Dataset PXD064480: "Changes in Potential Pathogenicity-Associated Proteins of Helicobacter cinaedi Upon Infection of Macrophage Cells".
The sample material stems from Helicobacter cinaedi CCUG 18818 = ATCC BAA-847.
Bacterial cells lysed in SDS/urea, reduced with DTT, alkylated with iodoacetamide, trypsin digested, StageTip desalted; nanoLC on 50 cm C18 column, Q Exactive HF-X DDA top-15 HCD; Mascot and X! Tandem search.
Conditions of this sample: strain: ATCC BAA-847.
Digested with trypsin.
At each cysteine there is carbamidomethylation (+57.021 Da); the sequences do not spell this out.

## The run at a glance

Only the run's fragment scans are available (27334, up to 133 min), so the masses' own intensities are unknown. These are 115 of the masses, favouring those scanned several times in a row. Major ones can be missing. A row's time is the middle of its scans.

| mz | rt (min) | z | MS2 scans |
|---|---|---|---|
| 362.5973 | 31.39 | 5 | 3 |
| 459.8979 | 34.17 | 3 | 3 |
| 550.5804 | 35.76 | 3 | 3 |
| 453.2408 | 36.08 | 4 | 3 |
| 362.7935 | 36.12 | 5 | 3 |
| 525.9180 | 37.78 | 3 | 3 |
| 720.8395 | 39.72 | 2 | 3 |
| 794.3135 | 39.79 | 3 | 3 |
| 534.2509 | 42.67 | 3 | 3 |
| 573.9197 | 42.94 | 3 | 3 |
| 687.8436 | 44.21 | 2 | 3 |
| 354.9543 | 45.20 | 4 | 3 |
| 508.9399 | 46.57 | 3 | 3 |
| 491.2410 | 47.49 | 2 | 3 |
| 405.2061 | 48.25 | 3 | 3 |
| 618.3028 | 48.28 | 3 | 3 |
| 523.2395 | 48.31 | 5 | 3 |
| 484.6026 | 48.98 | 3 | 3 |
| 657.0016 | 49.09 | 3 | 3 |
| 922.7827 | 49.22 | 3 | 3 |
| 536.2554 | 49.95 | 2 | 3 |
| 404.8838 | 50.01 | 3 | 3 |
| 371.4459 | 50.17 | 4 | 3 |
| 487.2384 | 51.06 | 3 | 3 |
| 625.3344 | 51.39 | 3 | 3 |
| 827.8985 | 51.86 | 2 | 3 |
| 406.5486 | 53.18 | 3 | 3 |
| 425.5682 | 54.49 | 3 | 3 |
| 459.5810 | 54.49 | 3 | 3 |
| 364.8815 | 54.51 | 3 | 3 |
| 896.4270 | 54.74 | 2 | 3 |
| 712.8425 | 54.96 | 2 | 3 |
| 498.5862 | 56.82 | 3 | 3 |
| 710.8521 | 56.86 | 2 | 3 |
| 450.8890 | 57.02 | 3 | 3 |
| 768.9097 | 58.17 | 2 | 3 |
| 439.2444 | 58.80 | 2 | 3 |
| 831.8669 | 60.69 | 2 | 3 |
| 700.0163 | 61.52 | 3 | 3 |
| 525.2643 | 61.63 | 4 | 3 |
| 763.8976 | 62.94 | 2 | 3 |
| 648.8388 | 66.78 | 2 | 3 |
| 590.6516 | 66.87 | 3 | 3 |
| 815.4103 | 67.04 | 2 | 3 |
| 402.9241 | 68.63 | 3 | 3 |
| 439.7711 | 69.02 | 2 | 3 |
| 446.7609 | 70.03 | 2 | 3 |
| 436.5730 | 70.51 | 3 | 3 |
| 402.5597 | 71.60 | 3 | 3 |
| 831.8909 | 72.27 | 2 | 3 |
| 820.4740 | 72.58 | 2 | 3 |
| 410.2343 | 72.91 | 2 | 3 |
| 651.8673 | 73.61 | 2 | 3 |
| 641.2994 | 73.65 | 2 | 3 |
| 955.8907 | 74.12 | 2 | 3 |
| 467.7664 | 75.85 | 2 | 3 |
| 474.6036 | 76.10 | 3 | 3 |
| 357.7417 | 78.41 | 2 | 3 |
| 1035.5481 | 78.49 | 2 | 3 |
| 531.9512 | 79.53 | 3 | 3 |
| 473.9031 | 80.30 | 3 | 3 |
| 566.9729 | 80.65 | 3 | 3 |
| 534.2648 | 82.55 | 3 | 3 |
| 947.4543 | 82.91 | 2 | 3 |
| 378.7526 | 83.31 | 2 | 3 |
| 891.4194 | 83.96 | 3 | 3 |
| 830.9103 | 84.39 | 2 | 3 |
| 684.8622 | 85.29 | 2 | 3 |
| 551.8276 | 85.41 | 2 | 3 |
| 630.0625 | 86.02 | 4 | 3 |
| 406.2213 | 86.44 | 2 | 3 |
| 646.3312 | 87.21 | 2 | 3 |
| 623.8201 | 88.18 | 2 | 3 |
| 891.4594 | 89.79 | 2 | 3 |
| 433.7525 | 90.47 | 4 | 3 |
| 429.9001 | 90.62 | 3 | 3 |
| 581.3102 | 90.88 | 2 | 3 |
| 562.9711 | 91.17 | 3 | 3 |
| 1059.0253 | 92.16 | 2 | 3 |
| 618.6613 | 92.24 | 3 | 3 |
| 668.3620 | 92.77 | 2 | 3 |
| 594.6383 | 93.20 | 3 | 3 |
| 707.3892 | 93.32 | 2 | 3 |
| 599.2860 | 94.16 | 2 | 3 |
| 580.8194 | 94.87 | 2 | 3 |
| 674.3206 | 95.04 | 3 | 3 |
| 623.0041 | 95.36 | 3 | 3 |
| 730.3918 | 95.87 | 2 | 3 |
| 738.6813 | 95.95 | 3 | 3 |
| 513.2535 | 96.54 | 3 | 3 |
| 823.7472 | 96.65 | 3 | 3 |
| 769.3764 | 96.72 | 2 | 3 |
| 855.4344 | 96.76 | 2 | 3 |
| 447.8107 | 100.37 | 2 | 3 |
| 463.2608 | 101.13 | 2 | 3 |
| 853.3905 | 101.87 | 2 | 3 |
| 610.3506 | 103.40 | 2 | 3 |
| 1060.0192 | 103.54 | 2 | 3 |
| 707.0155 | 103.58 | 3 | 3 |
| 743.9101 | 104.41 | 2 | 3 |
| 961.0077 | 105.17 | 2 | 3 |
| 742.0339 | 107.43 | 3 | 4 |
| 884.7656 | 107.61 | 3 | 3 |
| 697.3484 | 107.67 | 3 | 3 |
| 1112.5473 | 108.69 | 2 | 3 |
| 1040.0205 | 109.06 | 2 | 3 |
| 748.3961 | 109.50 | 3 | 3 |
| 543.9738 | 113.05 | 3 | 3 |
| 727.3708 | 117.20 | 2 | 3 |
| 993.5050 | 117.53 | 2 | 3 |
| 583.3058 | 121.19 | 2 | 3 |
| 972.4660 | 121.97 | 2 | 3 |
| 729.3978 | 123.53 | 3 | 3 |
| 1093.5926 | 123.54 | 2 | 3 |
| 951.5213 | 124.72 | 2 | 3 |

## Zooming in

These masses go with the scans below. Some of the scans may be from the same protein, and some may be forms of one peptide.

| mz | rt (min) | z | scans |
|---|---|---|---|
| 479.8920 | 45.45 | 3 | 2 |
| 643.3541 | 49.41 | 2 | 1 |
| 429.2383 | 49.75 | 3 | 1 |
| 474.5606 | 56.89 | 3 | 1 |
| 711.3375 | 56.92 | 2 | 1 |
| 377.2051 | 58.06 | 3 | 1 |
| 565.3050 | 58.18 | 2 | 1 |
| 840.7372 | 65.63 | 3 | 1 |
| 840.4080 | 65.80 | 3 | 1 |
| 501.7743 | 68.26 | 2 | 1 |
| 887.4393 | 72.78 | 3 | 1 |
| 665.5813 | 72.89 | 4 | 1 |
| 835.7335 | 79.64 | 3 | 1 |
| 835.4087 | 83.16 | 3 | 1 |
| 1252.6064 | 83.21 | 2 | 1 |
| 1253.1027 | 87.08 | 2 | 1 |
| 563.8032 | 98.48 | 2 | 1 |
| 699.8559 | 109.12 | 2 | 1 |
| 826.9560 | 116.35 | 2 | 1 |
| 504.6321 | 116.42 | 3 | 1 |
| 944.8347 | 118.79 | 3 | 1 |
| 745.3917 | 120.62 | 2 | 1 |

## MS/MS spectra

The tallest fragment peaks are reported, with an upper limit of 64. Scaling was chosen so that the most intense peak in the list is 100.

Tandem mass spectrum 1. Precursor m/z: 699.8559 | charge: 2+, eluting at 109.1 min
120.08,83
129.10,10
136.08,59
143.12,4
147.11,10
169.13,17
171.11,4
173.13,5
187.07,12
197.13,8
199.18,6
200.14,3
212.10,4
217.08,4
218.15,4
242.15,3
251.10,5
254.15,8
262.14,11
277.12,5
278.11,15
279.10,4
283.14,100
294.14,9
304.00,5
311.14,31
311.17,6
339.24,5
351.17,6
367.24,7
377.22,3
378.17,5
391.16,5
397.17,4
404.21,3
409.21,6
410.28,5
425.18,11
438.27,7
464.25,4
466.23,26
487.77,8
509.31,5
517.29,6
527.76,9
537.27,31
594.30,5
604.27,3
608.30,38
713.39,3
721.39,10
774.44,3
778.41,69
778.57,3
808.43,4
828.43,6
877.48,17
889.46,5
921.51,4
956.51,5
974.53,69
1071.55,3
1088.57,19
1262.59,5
Assignment: FYNPVGLAAGFDK, 99%
From: Dihydroorotate dehydrogenase (quinone) (pyrD, A0AAI8MMI6)
Labelled peaks:
* 283.14 = a2
* 120.08 = Imm-F
* 778.41 = y8
* 974.53 = y10
* 136.08 = Imm-Y
* 608.30 = y6
* 311.14 = b2
* 537.27 = y5
* 466.23 = y4
* 1088.57 = y11
* 877.48 = y9
* 169.13 = int. PV-CO
* 278.11 = int. YN
* 425.18 = b3
* 262.14 = y2
* 129.10 = y1-H2O
* 147.11 = y1
* 721.39 = y7
* 254.15 = int. PVG
* 487.77 = y10 2+
* 197.13 = int. PV
* 438.27 = int. PVGLA
* 367.24 = int. PVGL
* 409.21 = y3
* 311.17 = int. NPV
* 956.51 = y10-H2O
* 391.16 = int. AGFD
* 509.31 = int. PVGLAA
* 212.10 = int. NP
* 143.12 = int. GL-CO
* 171.11 = int. GL
* 1071.55 = y11-NH3
* 242.15 = int. GLA
* 604.27 = b5-NH3

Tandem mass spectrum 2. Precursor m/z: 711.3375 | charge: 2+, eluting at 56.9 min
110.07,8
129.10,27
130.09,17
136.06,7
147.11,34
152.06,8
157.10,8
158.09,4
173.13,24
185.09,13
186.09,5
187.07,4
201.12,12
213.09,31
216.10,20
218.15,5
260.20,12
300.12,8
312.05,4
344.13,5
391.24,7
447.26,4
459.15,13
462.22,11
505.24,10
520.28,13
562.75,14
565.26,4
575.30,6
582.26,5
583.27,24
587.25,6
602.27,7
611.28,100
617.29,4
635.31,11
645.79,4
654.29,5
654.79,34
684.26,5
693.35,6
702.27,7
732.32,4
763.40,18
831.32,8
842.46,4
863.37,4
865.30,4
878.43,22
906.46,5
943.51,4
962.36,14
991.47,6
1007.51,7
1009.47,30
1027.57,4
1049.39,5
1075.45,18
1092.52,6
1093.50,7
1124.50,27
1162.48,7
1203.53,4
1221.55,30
Assignment: ISPDMDKDEMLK, 99%
From: Dihydroorotate dehydrogenase (quinone) (pyrD, A0AAI8MMI6)
Labelled peaks:
* 611.28 = y10 2+
* 147.11 = y1
* 654.79 = y11 2+
* 213.09 = int. PD
* 1221.55 = y10
* 1009.47 = y8
* 1124.50 = y9
* 129.10 = y1-H2O
* 173.13 = a2
* 878.43 = y7
* 763.40 = y6
* 130.09 = y1-NH3
* 562.75 = y9 2+
* 459.15 = int. PDMD
* 520.28 = y4
* 185.09 = int. SP
* 260.20 = y2
* 201.12 = b2
* 635.31 = y5
* 505.24 = y8 2+
* 157.10 = int. SP-CO
* 300.12 = int. SPD
* 391.24 = y3
* 1162.48 = b10
* 602.27 = y10-H2O 2+
* 587.25 = int. PDMDK
* 991.47 = y8-H2O
* 344.13 = int. PDM
* 645.79 = y11-H2O 2+
* 1203.53 = y10-H2O

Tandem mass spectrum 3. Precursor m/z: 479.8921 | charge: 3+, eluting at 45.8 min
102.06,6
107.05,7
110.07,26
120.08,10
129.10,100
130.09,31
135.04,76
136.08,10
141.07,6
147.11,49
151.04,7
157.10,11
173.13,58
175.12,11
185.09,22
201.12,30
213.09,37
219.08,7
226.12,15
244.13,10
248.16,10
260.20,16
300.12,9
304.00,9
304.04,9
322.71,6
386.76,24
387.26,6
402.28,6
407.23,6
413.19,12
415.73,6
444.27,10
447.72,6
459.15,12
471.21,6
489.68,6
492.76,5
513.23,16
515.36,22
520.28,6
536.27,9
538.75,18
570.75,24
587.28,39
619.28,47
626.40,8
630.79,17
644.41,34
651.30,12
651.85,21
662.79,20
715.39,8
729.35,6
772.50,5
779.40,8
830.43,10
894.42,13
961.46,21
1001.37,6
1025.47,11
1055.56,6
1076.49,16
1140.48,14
Compared with scan 2, the neutral mass is about 15.99 Da heavier. Shared peaks include scan 2's b2, y1 and y2. Shifted by that mass: that scan's y3 to 407.23, y4 to 536.27, y5 to 651.30, y6 to 779.40, y7 to 894.42.
Assignment: ISPDMDKDEM(+15.99)LK, 99%
From: Dihydroorotate dehydrogenase (quinone) (pyrD, A0AAI8MMI6)
Labelled peaks:
* 129.10 = y1-H2O
* 173.13 = a2
* 147.11 = y1
* 619.28 = y10 2+
* 587.28 = y10-CH4SO 2+
* 130.09 = y1-NH3
* 201.12 = b2
* 570.75 = y9 2+
* 961.46 = y8-CH4SO
* 662.79 = y11 2+
* 538.75 = y9-CH4SO 2+
* 630.79 = y11-CH4SO 2+
* 1076.49 = y9-CH4SO
* 513.23 = y8 2+
* 260.20 = y2
* 1140.48 = y9
* 894.42 = y7
* 651.30 = y5
* 413.19 = y10 3+
* 459.15 = int. PDMD
* 1025.47 = y8
* 830.43 = y7-CH4SO
* 300.12 = int. SPD
* 536.27 = y4
* 779.40 = y6
* 715.39 = y6-CH4SO
* 447.72 = y7 2+
* 407.23 = y3
* 102.06 = Imm-E

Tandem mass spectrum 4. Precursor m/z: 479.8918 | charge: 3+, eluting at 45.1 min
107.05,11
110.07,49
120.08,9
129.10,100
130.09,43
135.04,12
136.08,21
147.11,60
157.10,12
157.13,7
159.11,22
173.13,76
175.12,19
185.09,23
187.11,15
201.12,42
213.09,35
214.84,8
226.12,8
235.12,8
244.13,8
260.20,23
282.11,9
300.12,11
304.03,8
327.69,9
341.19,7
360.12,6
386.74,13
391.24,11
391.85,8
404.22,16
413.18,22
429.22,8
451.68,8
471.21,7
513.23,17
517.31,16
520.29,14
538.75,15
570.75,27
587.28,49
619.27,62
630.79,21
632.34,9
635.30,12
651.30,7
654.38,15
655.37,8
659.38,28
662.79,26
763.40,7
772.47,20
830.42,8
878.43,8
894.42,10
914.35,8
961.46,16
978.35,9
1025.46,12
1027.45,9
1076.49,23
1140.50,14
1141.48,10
Same precursor as scan 3. A modification may sit on another residue here, which would move the fragments between the two sites. Shared peaks include that scan's y2, y8, y8 2+, y9, y9 2+, y10 2+, y10 3+ and y11 2+.
Assignment: ISPDM(+15.99)DKDEMLK, 99%
From: Dihydroorotate dehydrogenase (quinone) (pyrD, A0AAI8MMI6)
Labelled peaks:
* 129.10 = y1-H2O
* 173.13 = a2
* 619.27 = y10 2+
* 147.11 = y1
* 587.28 = y10-CH4SO 2+
* 130.09 = y1-NH3
* 201.12 = b2
* 570.75 = y9 2+
* 662.79 = y11 2+
* 1076.49 = y9-CH4SO
* 260.20 = y2
* 413.18 = y10 3+
* 630.79 = y11-CH4SO 2+
* 513.23 = y8 2+
* 961.46 = y8-CH4SO
* 538.75 = y9-CH4SO 2+
* 1140.50 = y9
* 1025.46 = y8
* 635.30 = y5
* 391.24 = y3
* 300.12 = int. SPD
* 282.11 = int. SPD-H2O
* 878.43 = y7
* 763.40 = y6
* 360.12 = int. PDM(+15.99)

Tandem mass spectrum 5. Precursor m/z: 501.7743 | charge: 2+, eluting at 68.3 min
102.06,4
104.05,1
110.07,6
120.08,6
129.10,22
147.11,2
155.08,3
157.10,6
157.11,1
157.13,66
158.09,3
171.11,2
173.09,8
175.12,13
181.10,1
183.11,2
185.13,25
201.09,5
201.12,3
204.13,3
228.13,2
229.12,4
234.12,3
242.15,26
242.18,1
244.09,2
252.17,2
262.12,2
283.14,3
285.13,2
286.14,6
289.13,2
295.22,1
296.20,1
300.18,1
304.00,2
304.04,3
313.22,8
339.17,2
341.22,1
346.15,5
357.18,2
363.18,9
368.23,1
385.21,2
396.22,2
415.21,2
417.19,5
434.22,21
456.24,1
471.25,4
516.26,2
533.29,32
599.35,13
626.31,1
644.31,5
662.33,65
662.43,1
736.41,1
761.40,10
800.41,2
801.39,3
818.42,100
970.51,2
Assignment: ALGVEVAGMR, 99%
From: Dihydroorotate dehydrogenase (quinone) (pyrD, A0AAI8MMI6)
Labelled peaks:
* 818.42 = y8
* 157.13 = a2
* 662.33 = y6
* 533.29 = y5
* 242.15 = b3
* 185.13 = b2
* 129.10 = int. GV-CO
* 434.22 = y4
* 175.12 = y1
* 761.40 = y7
* 363.18 = y3
* 313.22 = a4
* 157.10 = int. GV
* 286.14 = int. GVE
* 417.19 = y4-NH3
* 346.15 = y3-NH3
* 229.12 = int. VE
* 102.06 = Imm-E
* 158.09 = y1-NH3
* 801.39 = y8-NH3
* 201.12 = int. VE-CO
* 800.41 = y8-H2O
* 385.21 = int. GVEV
* 357.18 = int. EVAG
* 171.11 = int. LG
* 289.13 = y2-NH3
* 228.13 = int. VAG
* 516.26 = y5-NH3
* 104.05 = Imm-M
* 341.22 = b4

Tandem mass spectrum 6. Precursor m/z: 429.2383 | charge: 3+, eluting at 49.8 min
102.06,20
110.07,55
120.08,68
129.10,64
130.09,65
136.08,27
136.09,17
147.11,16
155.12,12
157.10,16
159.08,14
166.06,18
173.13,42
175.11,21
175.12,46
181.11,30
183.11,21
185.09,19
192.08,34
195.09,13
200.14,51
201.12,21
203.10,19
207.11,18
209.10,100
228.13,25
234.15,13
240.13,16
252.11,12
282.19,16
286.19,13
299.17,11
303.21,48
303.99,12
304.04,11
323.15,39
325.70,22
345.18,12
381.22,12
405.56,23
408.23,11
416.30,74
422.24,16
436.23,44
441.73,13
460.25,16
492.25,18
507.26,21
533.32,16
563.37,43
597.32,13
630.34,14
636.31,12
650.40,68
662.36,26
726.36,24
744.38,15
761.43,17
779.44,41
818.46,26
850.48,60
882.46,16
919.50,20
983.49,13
Assignment: AHNLAESFIKR, 99%
From: Dihydroorotate dehydrogenase (quinone) (pyrD, A0AAI8MMI6)
Labelled peaks:
* 209.10 = b2
* 416.30 = y3
* 650.40 = y5
* 120.08 = Imm-F
* 850.48 = y7
* 110.07 = Imm-H
* 200.14 = y3-NH3 2+
* 303.21 = y2
* 175.12 = y1
* 436.23 = b4
* 563.37 = y4
* 779.44 = y6
* 323.15 = b3
* 181.11 = a2
* 228.13 = int. NL
* 405.56 = y10 3+
* 325.70 = y5 2+
* 507.26 = b5
* 102.06 = Imm-E
* 492.25 = b9 2+
* 761.43 = y6-H2O
* 282.19 = y4 2+
* 286.19 = y2-NH3
* 983.49 = b9
* 636.31 = b6
* 252.11 = int. HN
* 381.22 = y6-H2O 2+
* 408.23 = a4
* 299.17 = int. NLA

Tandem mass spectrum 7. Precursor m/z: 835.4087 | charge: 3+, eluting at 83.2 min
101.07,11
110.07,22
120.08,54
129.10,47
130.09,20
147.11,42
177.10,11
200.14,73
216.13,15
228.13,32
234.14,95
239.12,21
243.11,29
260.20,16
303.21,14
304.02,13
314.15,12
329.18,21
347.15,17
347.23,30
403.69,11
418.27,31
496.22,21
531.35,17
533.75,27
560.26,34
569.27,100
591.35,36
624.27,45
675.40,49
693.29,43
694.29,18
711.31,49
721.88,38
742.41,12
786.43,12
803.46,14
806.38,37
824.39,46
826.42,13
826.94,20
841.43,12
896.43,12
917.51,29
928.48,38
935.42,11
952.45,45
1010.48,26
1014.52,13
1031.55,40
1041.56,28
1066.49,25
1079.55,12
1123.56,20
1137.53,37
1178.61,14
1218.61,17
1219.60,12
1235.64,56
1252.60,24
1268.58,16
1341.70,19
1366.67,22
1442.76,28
Assignment: HTQEQSLQNAMGFNNQGSLAISK via the M+1 peak, 99%
From: Dihydroorotate dehydrogenase (quinone) (pyrD, A0AAI8MMI6)
Labelled peaks:
* 569.27 = b10 2+
* 234.14 = y2
* 1235.64 = y12
* 120.08 = Imm-F
* 675.40 = y7
* 711.31 = b6
* 129.10 = y1-H2O
* 824.39 = b7
* 952.45 = b8
* 624.27 = b5
* 693.29 = b6-H2O
* 147.11 = y1
* 1031.55 = y10
* 1137.53 = b10
* 806.38 = b7-H2O
* 560.26 = b10-H2O 2+
* 418.27 = y4
* 347.23 = y3
* 243.11 = int. QN
* 917.51 = y9
* 533.75 = b9 2+
* 1066.49 = b9
* 1366.67 = y13
* 110.07 = Imm-H
* 496.22 = b4
* 329.18 = int. QSL
* 239.12 = b2
* 130.09 = y1-NH3
* 694.29 = b6-NH3
* 347.15 = b6-H2O 2+
* 1218.61 = y12-NH3
* 531.35 = y5
* 1268.58 = b11
* 216.13 = y2-H2O
* 1178.61 = y11
* 803.46 = y8
* 1014.52 = y10-NH3
* 314.15 = int. QNA
* 786.43 = y8-NH3
* 935.42 = b8-NH3
* 403.69 = b7-H2O 2+
* 101.07 = Imm-Q

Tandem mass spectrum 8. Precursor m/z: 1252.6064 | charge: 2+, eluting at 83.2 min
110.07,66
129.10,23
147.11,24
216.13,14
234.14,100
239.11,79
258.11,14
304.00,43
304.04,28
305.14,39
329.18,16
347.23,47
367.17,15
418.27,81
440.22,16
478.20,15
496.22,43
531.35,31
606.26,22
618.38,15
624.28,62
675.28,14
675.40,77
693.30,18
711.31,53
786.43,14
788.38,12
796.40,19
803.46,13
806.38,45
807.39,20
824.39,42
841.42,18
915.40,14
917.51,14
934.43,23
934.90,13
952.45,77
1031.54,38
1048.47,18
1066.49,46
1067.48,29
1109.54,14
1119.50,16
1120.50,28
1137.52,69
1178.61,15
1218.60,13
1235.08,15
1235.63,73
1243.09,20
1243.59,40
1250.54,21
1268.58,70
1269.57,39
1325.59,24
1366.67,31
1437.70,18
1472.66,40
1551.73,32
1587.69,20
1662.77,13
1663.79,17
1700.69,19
Assignment: HTQEQSLQNAMGFNNQGSLAISK via the M+1 peak, 99%
From: Dihydroorotate dehydrogenase (quinone) (pyrD, A0AAI8MMI6)
Labelled peaks:
* 234.14 = y2
* 418.27 = y4
* 239.11 = b2
* 675.40 = y7
* 952.45 = b8
* 1235.63 = y12
* 1268.58 = b11
* 1137.52 = b10
* 110.07 = Imm-H
* 624.28 = b5
* 711.31 = b6
* 347.23 = y3
* 1066.49 = b9
* 806.38 = b7-H2O
* 496.22 = b4
* 824.39 = b7
* 1243.59 = precursor-NH3 2+
* 1472.66 = b13
* 1031.54 = y10
* 1551.73 = y15
* 1366.67 = y13
* 531.35 = y5
* 1120.50 = b10-NH3
* 147.11 = y1
* 1325.59 = b12
* 129.10 = y1-H2O
* 934.43 = b8-H2O
* 606.26 = b5-H2O
* 1250.54 = b11-H2O
* 1243.09 = precursor-H2O 2+
* 796.40 = a7
* 1048.47 = b9-H2O
* 693.30 = b6-H2O
* 1437.70 = y14
* 1119.50 = b10-H2O
* 329.18 = int. QSL
* 618.38 = y6
* 1178.61 = y11
* 478.20 = b4-H2O
* 367.17 = b3
* 917.51 = y9
* 216.13 = y2-H2O
* 786.43 = y8-NH3
* 258.11 = int. QE
* 803.46 = y8
* 1218.60 = y12-NH3
* 1662.77 = y16-NH3
* 934.90 = b17-NH3 2+

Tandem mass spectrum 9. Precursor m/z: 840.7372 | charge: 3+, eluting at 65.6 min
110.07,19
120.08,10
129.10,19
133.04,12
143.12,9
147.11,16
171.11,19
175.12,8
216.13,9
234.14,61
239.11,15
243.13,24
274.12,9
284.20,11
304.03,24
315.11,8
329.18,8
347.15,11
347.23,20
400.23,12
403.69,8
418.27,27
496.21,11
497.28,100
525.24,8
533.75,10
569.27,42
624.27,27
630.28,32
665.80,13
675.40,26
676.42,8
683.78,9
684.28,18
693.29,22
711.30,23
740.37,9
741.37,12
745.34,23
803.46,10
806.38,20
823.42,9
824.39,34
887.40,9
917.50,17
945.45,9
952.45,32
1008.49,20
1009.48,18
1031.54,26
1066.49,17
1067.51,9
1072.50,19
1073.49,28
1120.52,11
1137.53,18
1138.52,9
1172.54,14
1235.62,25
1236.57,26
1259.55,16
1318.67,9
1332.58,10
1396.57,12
Assignment: HTQEQSLQNAM(+15.99)GFNNQGSLAISK via the M+1 peak, 99%
From: Dihydroorotate dehydrogenase (quinone) (pyrD, A0AAI8MMI6)
Labelled peaks:
* 234.14 = y2
* 569.27 = b10 2+
* 824.39 = b7
* 952.45 = b8
* 418.27 = y4
* 624.27 = b5
* 1031.54 = y10
* 675.40 = y7
* 1235.62 = y12
* 711.30 = b6
* 693.29 = b6-H2O
* 347.23 = y3
* 806.38 = b7-H2O
* 110.07 = Imm-H
* 129.10 = y1-H2O
* 1137.53 = b10
* 917.50 = y9
* 1066.49 = b9
* 147.11 = y1
* 239.11 = b2
* 347.15 = b6-H2O 2+
* 496.21 = b4
* 533.75 = b9 2+
* 120.08 = Imm-F
* 803.46 = y8
* 216.13 = y2-H2O
* 1318.67 = y13-CH4SO
* 525.24 = b9-NH3 2+
* 329.18 = int. QSL
* 403.69 = b7-H2O 2+

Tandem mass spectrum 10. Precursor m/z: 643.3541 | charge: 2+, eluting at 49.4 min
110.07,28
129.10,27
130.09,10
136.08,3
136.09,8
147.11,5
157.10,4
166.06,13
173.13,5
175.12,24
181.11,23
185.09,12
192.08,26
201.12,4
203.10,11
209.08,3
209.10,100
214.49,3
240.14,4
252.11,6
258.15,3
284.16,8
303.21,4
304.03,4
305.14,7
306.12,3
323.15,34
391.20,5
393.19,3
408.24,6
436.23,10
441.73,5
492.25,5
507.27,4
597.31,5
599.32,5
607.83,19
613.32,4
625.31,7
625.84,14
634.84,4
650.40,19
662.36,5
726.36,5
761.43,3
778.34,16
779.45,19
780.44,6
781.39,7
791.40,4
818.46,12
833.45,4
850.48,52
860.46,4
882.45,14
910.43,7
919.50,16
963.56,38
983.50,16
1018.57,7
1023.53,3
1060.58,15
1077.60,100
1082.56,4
The same neutral mass as scan 6, in a different charge state and at about the same time. Recurring here: scan 6's b5, b9, b9 2+, y1, y2, y5, y6 and y7.
Assignment: AHNLAESFIKR, 99%
From: Dihydroorotate dehydrogenase (quinone) (pyrD, A0AAI8MMI6)
Labelled peaks:
* 1077.60 = y9
* 209.10 = b2
* 850.48 = y7
* 963.56 = y8
* 323.15 = b3
* 110.07 = Imm-H
* 175.12 = y1
* 181.11 = a2
* 779.45 = y6
* 650.40 = y5
* 607.83 = y10 2+
* 983.50 = b9
* 1060.58 = y9-NH3
* 436.23 = b4
* 305.14 = b3-H2O
* 408.24 = a4
* 252.11 = int. HN
* 599.32 = y10-NH3 2+
* 492.25 = b9 2+
* 634.84 = precursor-NH3 2+
* 507.27 = b5
* 303.21 = y2
* 833.45 = y7-NH3
* 761.43 = y6-H2O
* 306.12 = b3-NH3

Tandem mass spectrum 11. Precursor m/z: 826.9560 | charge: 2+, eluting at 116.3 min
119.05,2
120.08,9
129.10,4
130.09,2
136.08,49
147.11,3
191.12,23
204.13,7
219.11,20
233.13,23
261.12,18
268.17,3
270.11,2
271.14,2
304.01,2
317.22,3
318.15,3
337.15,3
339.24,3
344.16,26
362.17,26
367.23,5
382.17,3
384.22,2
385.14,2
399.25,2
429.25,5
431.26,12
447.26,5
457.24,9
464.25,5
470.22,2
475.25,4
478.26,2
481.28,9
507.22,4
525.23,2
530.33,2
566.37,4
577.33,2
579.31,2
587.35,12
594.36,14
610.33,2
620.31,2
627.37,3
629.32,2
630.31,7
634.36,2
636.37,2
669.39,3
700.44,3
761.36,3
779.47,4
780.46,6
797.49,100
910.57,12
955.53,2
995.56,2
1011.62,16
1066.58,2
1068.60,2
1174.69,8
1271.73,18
Assignment: AFYPYTIPLGVNIGK, 99%
From: Dihydroorotate dehydrogenase (quinone) (pyrD, A0AAI8MMI6)
Labelled peaks:
* 797.49 = y8
* 136.08 = Imm-Y
* 344.16 = int. PYT-H2O
* 362.17 = int. PYT
* 191.12 = a2
* 233.13 = int. YP-CO
* 219.11 = b2
* 261.12 = int. YP
* 1271.73 = y12
* 1011.62 = y10
* 594.36 = int. PLGVNI
* 431.26 = y4
* 910.57 = y9
* 587.35 = y6
* 120.08 = Imm-F
* 481.28 = int. PLGVN
* 1174.69 = y11
* 204.13 = y2
* 780.46 = y8-NH3
* 367.23 = int. PLGV
* 475.25 = int. PYTI
* 129.10 = y1-H2O
* 700.44 = y7
* 268.17 = int. PLG
* 627.37 = y12-H2O 2+
* 317.22 = y3
* 147.11 = y1
* 636.37 = y12 2+
* 525.23 = int. YPYT
* 271.14 = int. GVN
* 384.22 = int. LGVN
* 530.33 = y5
* 130.09 = y1-NH3
* 399.25 = y8 2+

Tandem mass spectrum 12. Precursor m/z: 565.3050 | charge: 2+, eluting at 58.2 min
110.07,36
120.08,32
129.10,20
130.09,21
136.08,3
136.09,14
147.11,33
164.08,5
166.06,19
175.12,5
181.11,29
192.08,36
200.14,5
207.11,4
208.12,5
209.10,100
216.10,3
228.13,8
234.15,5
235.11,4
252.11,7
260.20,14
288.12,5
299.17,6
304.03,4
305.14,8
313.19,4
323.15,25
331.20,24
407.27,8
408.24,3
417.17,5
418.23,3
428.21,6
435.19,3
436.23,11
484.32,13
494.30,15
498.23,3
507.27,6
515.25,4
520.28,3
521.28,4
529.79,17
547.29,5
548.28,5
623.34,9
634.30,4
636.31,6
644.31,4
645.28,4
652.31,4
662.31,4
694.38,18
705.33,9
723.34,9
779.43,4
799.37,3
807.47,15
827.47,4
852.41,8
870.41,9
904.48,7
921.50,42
Compared with scan 6, the neutral mass is about 156.10 Da lighter. Shared peaks include that scan's b2, b3, b4, b5 and b6. Moved by the same mass: that scan's y2 to 147.11 (y1 here), y3 to 260.20 (y2 here), y4 to 407.27 (y3 here), y5 to 494.30 (y4 here), y6 to 623.34 (y5 here).
Assignment: AHNLAESFIK, 99%
From: Dihydroorotate dehydrogenase (quinone) (pyrD, A0AAI8MMI6)
Labelled peaks:
* 209.10 = b2
* 921.50 = y8
* 110.07 = Imm-H
* 147.11 = y1
* 120.08 = Imm-F
* 181.11 = a2
* 323.15 = b3
* 130.09 = y1-NH3
* 129.10 = y1-H2O
* 694.38 = y6
* 529.79 = y9 2+
* 494.30 = y4
* 807.47 = y7
* 260.20 = y2
* 436.23 = b4
* 723.34 = b7
* 870.41 = b8
* 623.34 = y5
* 705.33 = b7-H2O
* 305.14 = b3-H2O
* 407.27 = y3
* 228.13 = int. NL
* 852.41 = b8-H2O
* 252.11 = int. HN
* 904.48 = y8-NH3
* 507.27 = b5
* 428.21 = int. NLAE
* 299.17 = int. NLA
* 636.31 = b6
* 200.14 = int. NL-CO
* 288.12 = int. AES
* 235.11 = int. SF
* 207.11 = int. SF-CO
* 521.28 = y9-NH3 2+
* 408.24 = a4
* 435.19 = int. AESF

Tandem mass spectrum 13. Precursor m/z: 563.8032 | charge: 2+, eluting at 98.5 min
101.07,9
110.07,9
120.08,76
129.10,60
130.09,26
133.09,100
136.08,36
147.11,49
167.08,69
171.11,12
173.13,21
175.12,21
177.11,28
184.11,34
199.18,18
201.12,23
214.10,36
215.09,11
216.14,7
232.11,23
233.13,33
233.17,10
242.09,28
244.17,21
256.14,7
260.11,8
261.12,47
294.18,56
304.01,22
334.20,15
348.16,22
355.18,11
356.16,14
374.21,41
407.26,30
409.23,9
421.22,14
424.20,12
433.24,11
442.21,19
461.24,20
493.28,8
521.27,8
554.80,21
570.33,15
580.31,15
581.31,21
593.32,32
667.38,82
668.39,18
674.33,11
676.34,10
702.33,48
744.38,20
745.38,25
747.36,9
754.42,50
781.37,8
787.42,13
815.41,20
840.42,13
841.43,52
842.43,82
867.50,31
Assignment: QMLSPYLFK, 99%
From: Dihydroorotate dehydrogenase (quinone) (pyrD, A0AAI8MMI6)
Labelled peaks:
* 667.38 = y5
* 120.08 = Imm-F
* 129.10 = y1-H2O
* 294.18 = y2
* 754.42 = y6
* 147.11 = y1
* 702.33 = b6-H2O
* 374.21 = int. PYL
* 136.08 = Imm-Y
* 867.50 = y7
* 407.26 = y3
* 242.09 = b2-H2O
* 130.09 = y1-NH3
* 232.11 = a2
* 348.16 = int. SPY
* 554.80 = precursor-H2O 2+
* 815.41 = b7-H2O
* 461.24 = int. LSPY
* 442.21 = b4-H2O
* 334.20 = y5 2+
* 570.33 = y4
* 356.16 = b3-NH3
* 355.18 = b3-H2O
* 101.07 = a1
* 260.11 = b2

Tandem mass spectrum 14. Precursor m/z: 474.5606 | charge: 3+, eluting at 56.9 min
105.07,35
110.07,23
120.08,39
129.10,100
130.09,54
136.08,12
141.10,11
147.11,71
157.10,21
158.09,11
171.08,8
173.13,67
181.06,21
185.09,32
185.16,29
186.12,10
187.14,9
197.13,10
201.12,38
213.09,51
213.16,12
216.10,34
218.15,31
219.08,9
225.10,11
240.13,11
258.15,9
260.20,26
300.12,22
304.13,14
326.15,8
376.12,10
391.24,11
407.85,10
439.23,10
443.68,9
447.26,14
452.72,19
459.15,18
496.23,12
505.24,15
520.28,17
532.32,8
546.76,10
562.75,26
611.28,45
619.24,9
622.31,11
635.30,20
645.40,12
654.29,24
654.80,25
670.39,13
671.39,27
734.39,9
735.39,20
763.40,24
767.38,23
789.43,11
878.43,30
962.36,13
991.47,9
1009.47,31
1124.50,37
The same neutral mass as scan 2, in a different charge state and at about the same time. The peaks in common include that scan's y6, y7, y8, y8 2+, y9, y9 2+, y10 2+ and y11 2+.
Assignment: ISPDMDKDEMLK, 99%
From: Dihydroorotate dehydrogenase (quinone) (pyrD, A0AAI8MMI6)
Labelled peaks:
* 129.10 = y1-H2O
* 147.11 = y1
* 173.13 = a2
* 130.09 = y1-NH3
* 611.28 = y10 2+
* 201.12 = b2
* 1124.50 = y9
* 1009.47 = y8
* 878.43 = y7
* 260.20 = y2
* 562.75 = y9 2+
* 654.80 = y11 2+
* 763.40 = y6
* 300.12 = int. SPD
* 635.30 = y5
* 459.15 = int. PDMD
* 520.28 = y4
* 505.24 = y8 2+
* 496.23 = y8-H2O 2+
* 391.24 = y3
* 376.12 = int. DEM
* 407.85 = y10 3+
* 991.47 = y8-H2O

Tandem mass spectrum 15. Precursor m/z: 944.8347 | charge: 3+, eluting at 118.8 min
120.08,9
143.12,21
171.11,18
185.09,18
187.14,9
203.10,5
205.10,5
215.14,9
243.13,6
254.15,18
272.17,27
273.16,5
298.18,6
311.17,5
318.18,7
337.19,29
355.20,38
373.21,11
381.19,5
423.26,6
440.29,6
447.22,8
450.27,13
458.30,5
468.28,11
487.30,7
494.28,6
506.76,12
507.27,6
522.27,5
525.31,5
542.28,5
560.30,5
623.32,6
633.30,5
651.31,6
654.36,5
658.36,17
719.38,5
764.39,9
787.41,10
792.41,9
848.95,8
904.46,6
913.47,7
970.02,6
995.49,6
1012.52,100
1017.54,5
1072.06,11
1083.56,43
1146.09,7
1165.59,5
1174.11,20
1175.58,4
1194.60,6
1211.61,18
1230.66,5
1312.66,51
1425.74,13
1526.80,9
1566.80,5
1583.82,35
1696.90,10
Assignment: GLTTLGFGFLEIGTITQAPQEGNSKPR, 99%
From: Dihydroorotate dehydrogenase (quinone) (pyrD, A0AAI8MMI6)
Labelled peaks:
* 1012.52 = y9
* 1312.66 = y12
* 1083.56 = y10
* 355.20 = b4-H2O
* 1583.82 = y15
* 272.17 = y2
* 143.12 = a2
* 1174.11 = y22 2+
* 1211.61 = y11
* 254.15 = b3-H2O
* 185.09 = int. TT-H2O
* 171.11 = b2
* 658.36 = y6
* 1425.74 = y13
* 506.76 = y9 2+
* 1072.06 = y20 2+
* 373.21 = b4
* 468.28 = b5-H2O
* 787.41 = y7
* 1696.90 = y16
* 215.14 = int. LT
* 187.14 = int. LT-CO
* 792.41 = y15 2+
* 120.08 = Imm-F
* 1526.80 = y14
* 447.22 = int. GFLE
* 848.95 = y16 2+
* 913.47 = y17 2+
* 487.30 = y4
* 318.18 = int. LGF
* 243.13 = int. LE
* 970.02 = y18 2+
* 995.49 = y9-NH3
* 1194.60 = y11-NH3
* 1566.80 = y15-NH3
* 542.28 = y10 2+
* 1230.66 = y23 2+
* 1165.59 = y22-NH3 2+
* 205.10 = int. GF
* 525.31 = b6-H2O
* 203.10 = int. TT

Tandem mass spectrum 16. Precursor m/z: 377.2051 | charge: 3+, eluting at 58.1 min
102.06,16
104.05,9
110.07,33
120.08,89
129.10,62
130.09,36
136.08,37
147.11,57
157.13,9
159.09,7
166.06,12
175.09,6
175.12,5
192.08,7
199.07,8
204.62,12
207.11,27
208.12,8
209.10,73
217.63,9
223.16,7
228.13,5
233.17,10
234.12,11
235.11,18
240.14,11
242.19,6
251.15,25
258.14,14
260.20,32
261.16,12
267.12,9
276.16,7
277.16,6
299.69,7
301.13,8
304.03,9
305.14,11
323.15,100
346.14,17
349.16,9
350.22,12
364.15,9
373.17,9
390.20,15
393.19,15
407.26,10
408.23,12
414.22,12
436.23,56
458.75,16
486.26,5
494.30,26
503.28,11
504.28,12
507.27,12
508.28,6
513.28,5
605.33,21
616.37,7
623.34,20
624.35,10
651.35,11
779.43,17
The same neutral mass as scan 12, at another charge and at about the same time. Recurring here: scan 12's b3, b4, b5, y1, y2, y3, y4 and y5.
Assignment: AHNLAESFIK, 99%
From: Dihydroorotate dehydrogenase (quinone) (pyrD, A0AAI8MMI6)
Labelled peaks:
* 323.15 = b3
* 120.08 = Imm-F
* 209.10 = b2
* 129.10 = y1-H2O
* 147.11 = y1
* 436.23 = b4
* 130.09 = y1-NH3
* 110.07 = Imm-H
* 260.20 = y2
* 207.11 = int. SF-CO
* 494.30 = y4
* 605.33 = y5-H2O
* 623.34 = y5
* 235.11 = int. SF
* 346.14 = int. ESF-H2O
* 102.06 = Imm-E
* 261.16 = int. FI
* 507.27 = b5
* 305.14 = b3-H2O
* 233.17 = int. FI-CO
* 407.26 = y3
* 364.15 = int. ESF
* 242.19 = y2-H2O
* 228.13 = int. NL
Looks chimeric with: VLHYLLNEK, 3+, precursor 376.89. Ions: y2 276.16, b3 350.22, y3 390.20, y4 503.28, b4 513.28, y5 616.37, y6 779.43

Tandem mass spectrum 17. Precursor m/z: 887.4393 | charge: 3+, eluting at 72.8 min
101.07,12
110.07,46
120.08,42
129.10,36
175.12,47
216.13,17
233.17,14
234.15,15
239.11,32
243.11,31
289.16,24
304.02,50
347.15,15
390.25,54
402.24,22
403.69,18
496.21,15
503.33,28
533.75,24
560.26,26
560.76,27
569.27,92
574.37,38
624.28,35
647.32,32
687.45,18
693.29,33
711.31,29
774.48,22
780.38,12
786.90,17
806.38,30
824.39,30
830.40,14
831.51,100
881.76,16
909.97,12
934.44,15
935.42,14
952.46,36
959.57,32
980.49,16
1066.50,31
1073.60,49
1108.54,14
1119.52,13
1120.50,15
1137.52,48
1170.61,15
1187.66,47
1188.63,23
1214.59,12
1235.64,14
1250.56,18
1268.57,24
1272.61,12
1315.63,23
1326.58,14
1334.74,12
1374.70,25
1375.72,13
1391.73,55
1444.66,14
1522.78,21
Assignment: HTQEQSLQNAMGFNNQGSLAISKR via the M+1 peak, 99%
From: Dihydroorotate dehydrogenase (quinone) (pyrD, A0AAI8MMI6)
Labelled peaks:
* 831.51 = y8
* 569.27 = b10 2+
* 1391.73 = y13
* 390.25 = y3
* 1073.60 = y10
* 1137.52 = b10
* 175.12 = y1
* 1187.66 = y11
* 110.07 = Imm-H
* 120.08 = Imm-F
* 574.37 = y5
* 952.46 = b8
* 624.28 = b5
* 693.29 = b6-H2O
* 959.57 = y9
* 239.11 = b2
* 1066.50 = b9
* 243.11 = int. QN
* 824.39 = b7
* 806.38 = b7-H2O
* 711.31 = b6
* 503.33 = y4
* 560.76 = b10-NH3 2+
* 560.26 = b10-H2O 2+
* 1374.70 = y13-NH3
* 533.75 = b9 2+
* 1268.57 = b11
* 774.48 = y7
* 1522.78 = y14
* 1250.56 = b11-H2O
* 403.69 = b7-H2O 2+
* 687.45 = y6
* 216.13 = int. SK
* 347.15 = b6-H2O 2+
* 496.21 = b4
* 1120.50 = b10-NH3
* 1170.61 = y11-NH3
* 934.44 = b8-H2O
* 935.42 = b8-NH3
* 1119.52 = b10-H2O
* 1334.74 = y12
* 101.07 = Imm-Q

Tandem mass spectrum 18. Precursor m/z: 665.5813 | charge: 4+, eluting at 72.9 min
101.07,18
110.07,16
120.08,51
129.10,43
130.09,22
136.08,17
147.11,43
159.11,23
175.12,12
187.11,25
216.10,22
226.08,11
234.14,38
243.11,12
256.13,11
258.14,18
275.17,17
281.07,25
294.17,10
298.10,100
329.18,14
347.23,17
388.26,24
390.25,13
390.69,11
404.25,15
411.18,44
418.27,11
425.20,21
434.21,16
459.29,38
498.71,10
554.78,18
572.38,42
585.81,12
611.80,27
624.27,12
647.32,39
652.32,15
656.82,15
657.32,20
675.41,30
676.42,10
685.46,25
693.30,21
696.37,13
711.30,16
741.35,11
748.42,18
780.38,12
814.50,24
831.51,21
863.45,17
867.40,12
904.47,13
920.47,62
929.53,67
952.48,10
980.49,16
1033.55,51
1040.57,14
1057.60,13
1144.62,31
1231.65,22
Assignment: HTQEQSLQNAMGFNNQGSLAISKR, 90%
From: Dihydroorotate dehydrogenase (quinone) (pyrD, A0AAI8MMI6)
Labelled peaks:
* 120.08 = Imm-F
* 831.51 = y8
* 693.30 = b6-H2O
* 101.07 = Imm-Q
* 711.30 = b6
* 110.07 = Imm-H
* 696.37 = y13 2+
* 390.25 = y3
* 175.12 = y1
* 585.81 = y11-NH3 2+
* 624.27 = b5
Looks chimeric with: VSSQDEILALQK, 2+, precursor 665.86. Ions: y1 147.11, b2 187.11, y2 275.17, y3 388.26, y4 459.29, y5 572.38, y6 685.46, y7 814.50, y8 929.53, y9 1057.60, y10 1144.62, y11 1231.65

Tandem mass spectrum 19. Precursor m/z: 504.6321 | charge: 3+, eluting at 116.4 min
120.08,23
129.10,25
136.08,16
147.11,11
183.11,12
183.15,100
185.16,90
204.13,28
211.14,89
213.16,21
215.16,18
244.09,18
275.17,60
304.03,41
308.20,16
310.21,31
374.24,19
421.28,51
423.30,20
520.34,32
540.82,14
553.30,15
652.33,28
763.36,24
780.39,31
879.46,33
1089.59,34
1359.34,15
Assignment: VLPLPLVQDYVAGK, 99%
From: Dihydroorotate dehydrogenase (quinone) (pyrD, A0AAI8MMI6)
Labelled peaks:
* 183.15 = int. LP-CO
* 185.16 = a2
* 211.14 = int. LP
* 275.17 = y3
* 421.28 = int. LPLP
* 1089.59 = y10
* 879.46 = y8
* 520.34 = b5
* 780.39 = y7
* 310.21 = b3
* 652.33 = y6
* 204.13 = y2
* 129.10 = y1-H2O
* 763.36 = y7-NH3
* 213.16 = b2
* 423.30 = b4
* 374.24 = y4
* 244.09 = int. QD
* 136.08 = Imm-Y
* 308.20 = int. PLP
* 553.30 = int. PLVQD
* 147.11 = y1

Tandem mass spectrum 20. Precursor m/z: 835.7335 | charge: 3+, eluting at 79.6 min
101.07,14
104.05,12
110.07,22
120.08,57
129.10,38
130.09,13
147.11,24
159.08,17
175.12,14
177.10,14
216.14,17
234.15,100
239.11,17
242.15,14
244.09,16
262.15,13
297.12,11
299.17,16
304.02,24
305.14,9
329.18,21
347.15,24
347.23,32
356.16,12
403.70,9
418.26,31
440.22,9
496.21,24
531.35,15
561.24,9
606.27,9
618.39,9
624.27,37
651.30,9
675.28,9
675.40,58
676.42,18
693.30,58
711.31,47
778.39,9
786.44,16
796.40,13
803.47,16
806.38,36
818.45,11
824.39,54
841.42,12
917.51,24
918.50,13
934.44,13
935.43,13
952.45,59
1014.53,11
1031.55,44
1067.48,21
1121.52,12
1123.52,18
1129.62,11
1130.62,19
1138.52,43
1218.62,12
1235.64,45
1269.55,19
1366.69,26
Assignment: HTQEQSLQN(+0.98)AMGFNNQGSLAISK via the M+1 peak, 90%
From: Dihydroorotate dehydrogenase (quinone) (pyrD, A0AAI8MMI6)
Labelled peaks:
* 234.15 = y2
* 952.45 = b8
* 675.40 = y7
* 693.30 = b6-H2O
* 120.08 = Imm-F
* 824.39 = b7
* 711.31 = b6
* 1235.64 = y12
* 1031.55 = y10
* 1138.52 = b10
* 129.10 = y1-H2O
* 624.27 = b5
* 806.38 = b7-H2O
* 347.23 = y3
* 418.26 = y4
* 1366.69 = y13
* 347.15 = b6-H2O 2+
* 917.51 = y9
* 147.11 = y1
* 496.21 = b4
* 110.07 = Imm-H
* 329.18 = int. QSL
* 1067.48 = b9
* 1269.55 = b11
* 216.14 = y2-H2O
* 239.11 = b2
* 786.44 = y8-NH3
* 803.47 = y8
* 244.09 = int. QN(+0.98)
* 531.35 = y5
* 101.07 = Imm-Q
* 242.15 = int. LQ
* 934.44 = b8-H2O
* 130.09 = y1-NH3
* 935.43 = b8-NH3
* 356.16 = b6 2+
* 104.05 = Imm-M
* 1218.62 = y12-NH3
* 1014.53 = y10-NH3
* 561.24 = b10-NH3 2+
* 606.27 = b5-H2O
* 403.70 = b7-H2O 2+
* 618.39 = y6

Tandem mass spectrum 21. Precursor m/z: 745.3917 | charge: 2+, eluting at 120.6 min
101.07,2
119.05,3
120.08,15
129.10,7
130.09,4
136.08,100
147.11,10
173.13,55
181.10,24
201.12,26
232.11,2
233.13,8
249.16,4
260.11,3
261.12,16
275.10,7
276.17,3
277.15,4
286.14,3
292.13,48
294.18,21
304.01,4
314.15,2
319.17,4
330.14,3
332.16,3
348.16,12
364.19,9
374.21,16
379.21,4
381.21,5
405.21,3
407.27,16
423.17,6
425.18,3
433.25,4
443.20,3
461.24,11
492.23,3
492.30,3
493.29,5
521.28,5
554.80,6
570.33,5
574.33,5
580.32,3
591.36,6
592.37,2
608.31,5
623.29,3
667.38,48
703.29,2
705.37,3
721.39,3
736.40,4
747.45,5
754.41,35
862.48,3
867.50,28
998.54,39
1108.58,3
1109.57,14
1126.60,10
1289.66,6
Against scan 13, the neutral mass is about 363.18 Da heavier. The peaks in common include that scan's y1, y2, y3, y4, y5, y6 and y7. Shifted by that mass: that scan's b2 to 623.29 (b5 here).
Assignment: SLYQMLSPYLFK, 99%
From: Dihydroorotate dehydrogenase (quinone) (pyrD, A0AAI8MMI6)
Labelled peaks:
* 136.08 = Imm-Y
* 173.13 = a2
* 667.38 = y5
* 292.13 = int. YQ
* 998.54 = y8
* 754.41 = y6
* 867.50 = y7
* 201.12 = b2
* 294.18 = y2
* 374.21 = int. PYL
* 261.12 = int. PY
* 407.27 = y3
* 120.08 = Imm-F
* 1109.57 = y9-NH3
* 348.16 = int. SPY
* 461.24 = int. LSPY
* 147.11 = y1
* 1126.60 = y9
* 364.19 = b3
* 233.13 = int. PY-CO
* 129.10 = y1-H2O
* 1289.66 = y10
* 554.80 = y9-H2O 2+
* 423.17 = int. YQM
* 521.28 = int. PYLF
* 570.33 = y4
* 130.09 = y1-NH3
* 277.15 = y2-NH3
* 736.40 = y6-H2O
* 1108.58 = y9-H2O
* 623.29 = b5
* 276.17 = y2-H2O
* 332.16 = int. MLS
* 405.21 = int. LYQ
* 260.11 = int. QM
* 330.14 = int. SPY-H2O
* 232.11 = int. QM-CO
* 101.07 = Imm-Q
* 314.15 = int. MLS-H2O

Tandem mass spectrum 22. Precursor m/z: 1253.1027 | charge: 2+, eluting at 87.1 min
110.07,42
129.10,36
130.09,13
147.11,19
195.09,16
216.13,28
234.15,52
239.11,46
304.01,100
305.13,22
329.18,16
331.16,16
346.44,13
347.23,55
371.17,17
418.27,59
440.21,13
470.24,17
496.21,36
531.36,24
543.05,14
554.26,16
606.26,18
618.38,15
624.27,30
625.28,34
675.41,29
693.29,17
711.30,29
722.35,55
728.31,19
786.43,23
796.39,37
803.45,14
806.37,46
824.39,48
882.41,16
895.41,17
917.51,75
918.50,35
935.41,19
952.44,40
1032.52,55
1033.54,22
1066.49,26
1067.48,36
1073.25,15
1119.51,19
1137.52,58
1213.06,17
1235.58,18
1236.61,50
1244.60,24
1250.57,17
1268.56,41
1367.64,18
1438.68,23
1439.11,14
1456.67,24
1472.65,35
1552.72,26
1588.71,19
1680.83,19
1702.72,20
Assignment: HTQEQSLQNAMGFN(+0.98)NQGSLAISK via the M+1 peak, 75% / HTQEQSLQNAMGFNN(+0.98)QGSLAISK via the M+1 peak, 15%
From: Dihydroorotate dehydrogenase (quinone) (pyrD, A0AAI8MMI6)
Labelled peaks, assuming the first:
* 917.51 = y9
* 418.27 = y4
* 1137.52 = b10
* 1032.52 = y10
* 347.23 = y3
* 234.15 = y2
* 1236.61 = y12
* 824.39 = b7
* 239.11 = b2
* 806.37 = b7-H2O
* 110.07 = Imm-H
* 1268.56 = b11
* 952.44 = b8
* 796.39 = a7
* 496.21 = b4
* 129.10 = y1-H2O
* 1472.65 = b13
* 625.28 = b5 isotope
* 624.27 = b5
* 675.41 = y7
* 711.30 = b6
* 216.13 = y2-H2O
* 1552.72 = y15
* 1066.49 = b9
* 531.36 = y5
* 786.43 = y8-NH3
* 1438.68 = y14
* 1119.51 = b10-H2O
* 147.11 = y1
* 728.31 = b13-NH3 2+
* 1680.83 = y16
* 935.41 = b8-NH3
* 1367.64 = y13
* 606.26 = b5-H2O
* 1250.57 = b11-H2O
* 693.29 = b6-H2O
* 329.18 = int. QSL
* 618.38 = y6
* 803.45 = y8
* 130.09 = y1-NH3

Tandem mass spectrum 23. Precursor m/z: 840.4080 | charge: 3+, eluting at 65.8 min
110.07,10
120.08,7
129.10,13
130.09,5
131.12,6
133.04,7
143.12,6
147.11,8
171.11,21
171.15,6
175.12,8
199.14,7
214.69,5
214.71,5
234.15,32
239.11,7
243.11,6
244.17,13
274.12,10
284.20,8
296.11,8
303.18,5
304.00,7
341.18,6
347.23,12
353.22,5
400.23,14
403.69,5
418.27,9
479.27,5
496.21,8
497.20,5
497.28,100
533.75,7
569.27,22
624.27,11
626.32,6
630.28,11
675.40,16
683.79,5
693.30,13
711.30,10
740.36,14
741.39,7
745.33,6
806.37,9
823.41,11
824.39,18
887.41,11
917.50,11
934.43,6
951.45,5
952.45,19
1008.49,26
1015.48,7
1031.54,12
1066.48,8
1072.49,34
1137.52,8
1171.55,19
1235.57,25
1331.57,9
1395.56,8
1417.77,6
Assignment: HTQEQSLQNAM(+15.99)GFNNQGSLAISK, 99%
From: Dihydroorotate dehydrogenase (quinone) (pyrD, A0AAI8MMI6)
Labelled peaks:
* 234.15 = y2
* 569.27 = b10 2+
* 952.45 = b8
* 824.39 = b7
* 675.40 = y7
* 693.30 = b6-H2O
* 129.10 = y1-H2O
* 1031.54 = y10
* 347.23 = y3
* 624.27 = b5
* 917.50 = y9
* 110.07 = Imm-H
* 711.30 = b6
* 806.37 = b7-H2O
* 418.27 = y4
* 1066.48 = b9
* 1137.52 = b10
* 147.11 = y1
* 496.21 = b4
* 120.08 = Imm-F
* 239.11 = b2
* 533.75 = b9 2+
* 934.43 = b8-H2O
* 130.09 = y1-NH3
* 403.69 = b7-H2O 2+
Looks chimeric with: VALCYGQM(+15.99)NEPPGAR, 2+, precursor 839.89. Ions: b2 171.11, y1 175.12, b3 284.20, y3 303.18, y4 400.23, y5 497.28, y6 626.32, y7 740.36, y8 887.41, y10 1072.49

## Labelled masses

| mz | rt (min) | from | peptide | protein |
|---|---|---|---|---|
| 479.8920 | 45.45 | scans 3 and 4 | ISPDMDKDEM(+15.99)LK | pyrD |
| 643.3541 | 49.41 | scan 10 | AHNLAESFIKR | pyrD |
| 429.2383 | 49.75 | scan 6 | AHNLAESFIKR | pyrD |
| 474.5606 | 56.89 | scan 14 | ISPDMDKDEMLK | pyrD |
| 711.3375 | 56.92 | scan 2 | ISPDMDKDEMLK | pyrD |
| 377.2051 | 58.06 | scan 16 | AHNLAESFIK | pyrD |
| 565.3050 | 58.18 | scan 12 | AHNLAESFIK | pyrD |
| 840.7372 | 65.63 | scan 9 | HTQEQSLQNAM(+15.99)GFNNQGSLAISK via the M+1 peak | pyrD |
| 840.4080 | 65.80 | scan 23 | HTQEQSLQNAM(+15.99)GFNNQGSLAISK | pyrD |
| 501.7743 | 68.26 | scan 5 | ALGVEVAGMR | pyrD |
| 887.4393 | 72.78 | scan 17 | HTQEQSLQNAMGFNNQGSLAISKR via the M+1 peak | pyrD |
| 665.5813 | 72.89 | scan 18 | HTQEQSLQNAMGFNNQGSLAISKR | pyrD |
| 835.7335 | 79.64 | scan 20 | HTQEQSLQN(+0.98)AMGFNNQGSLAISK via the M+1 peak | pyrD |
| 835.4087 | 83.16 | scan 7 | HTQEQSLQNAMGFNNQGSLAISK via the M+1 peak | pyrD |
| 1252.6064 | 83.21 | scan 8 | HTQEQSLQNAMGFNNQGSLAISK via the M+1 peak | pyrD |
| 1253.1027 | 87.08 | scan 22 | HTQEQSLQNAMGFN(+0.98)NQGSLAISK via the M+1 peak (uncertain) | pyrD |
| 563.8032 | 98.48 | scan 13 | QMLSPYLFK | pyrD |
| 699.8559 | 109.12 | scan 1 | FYNPVGLAAGFDK | pyrD |
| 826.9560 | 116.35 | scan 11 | AFYPYTIPLGVNIGK | pyrD |
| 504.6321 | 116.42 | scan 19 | VLPLPLVQDYVAGK | pyrD |
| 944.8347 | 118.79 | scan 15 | GLTTLGFGFLEIGTITQAPQEGNSKPR | pyrD |
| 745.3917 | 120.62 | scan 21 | SLYQMLSPYLFK | pyrD |

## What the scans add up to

- Scans 1, 2, 3, 4, 5, 6, 7, 8, 9, 10, 11, 12, 13, 14, 15, 16, 17, 18, 19, 20, 21, 22 and 23: 12 peptides of Dihydroorotate dehydrogenase (quinone) (pyrD, A0AAI8MMI6). These scans cover residues 2-13, 19-43, 50-72, 79-105, 109-132, 135-149 and 216-227 of its 475 residues.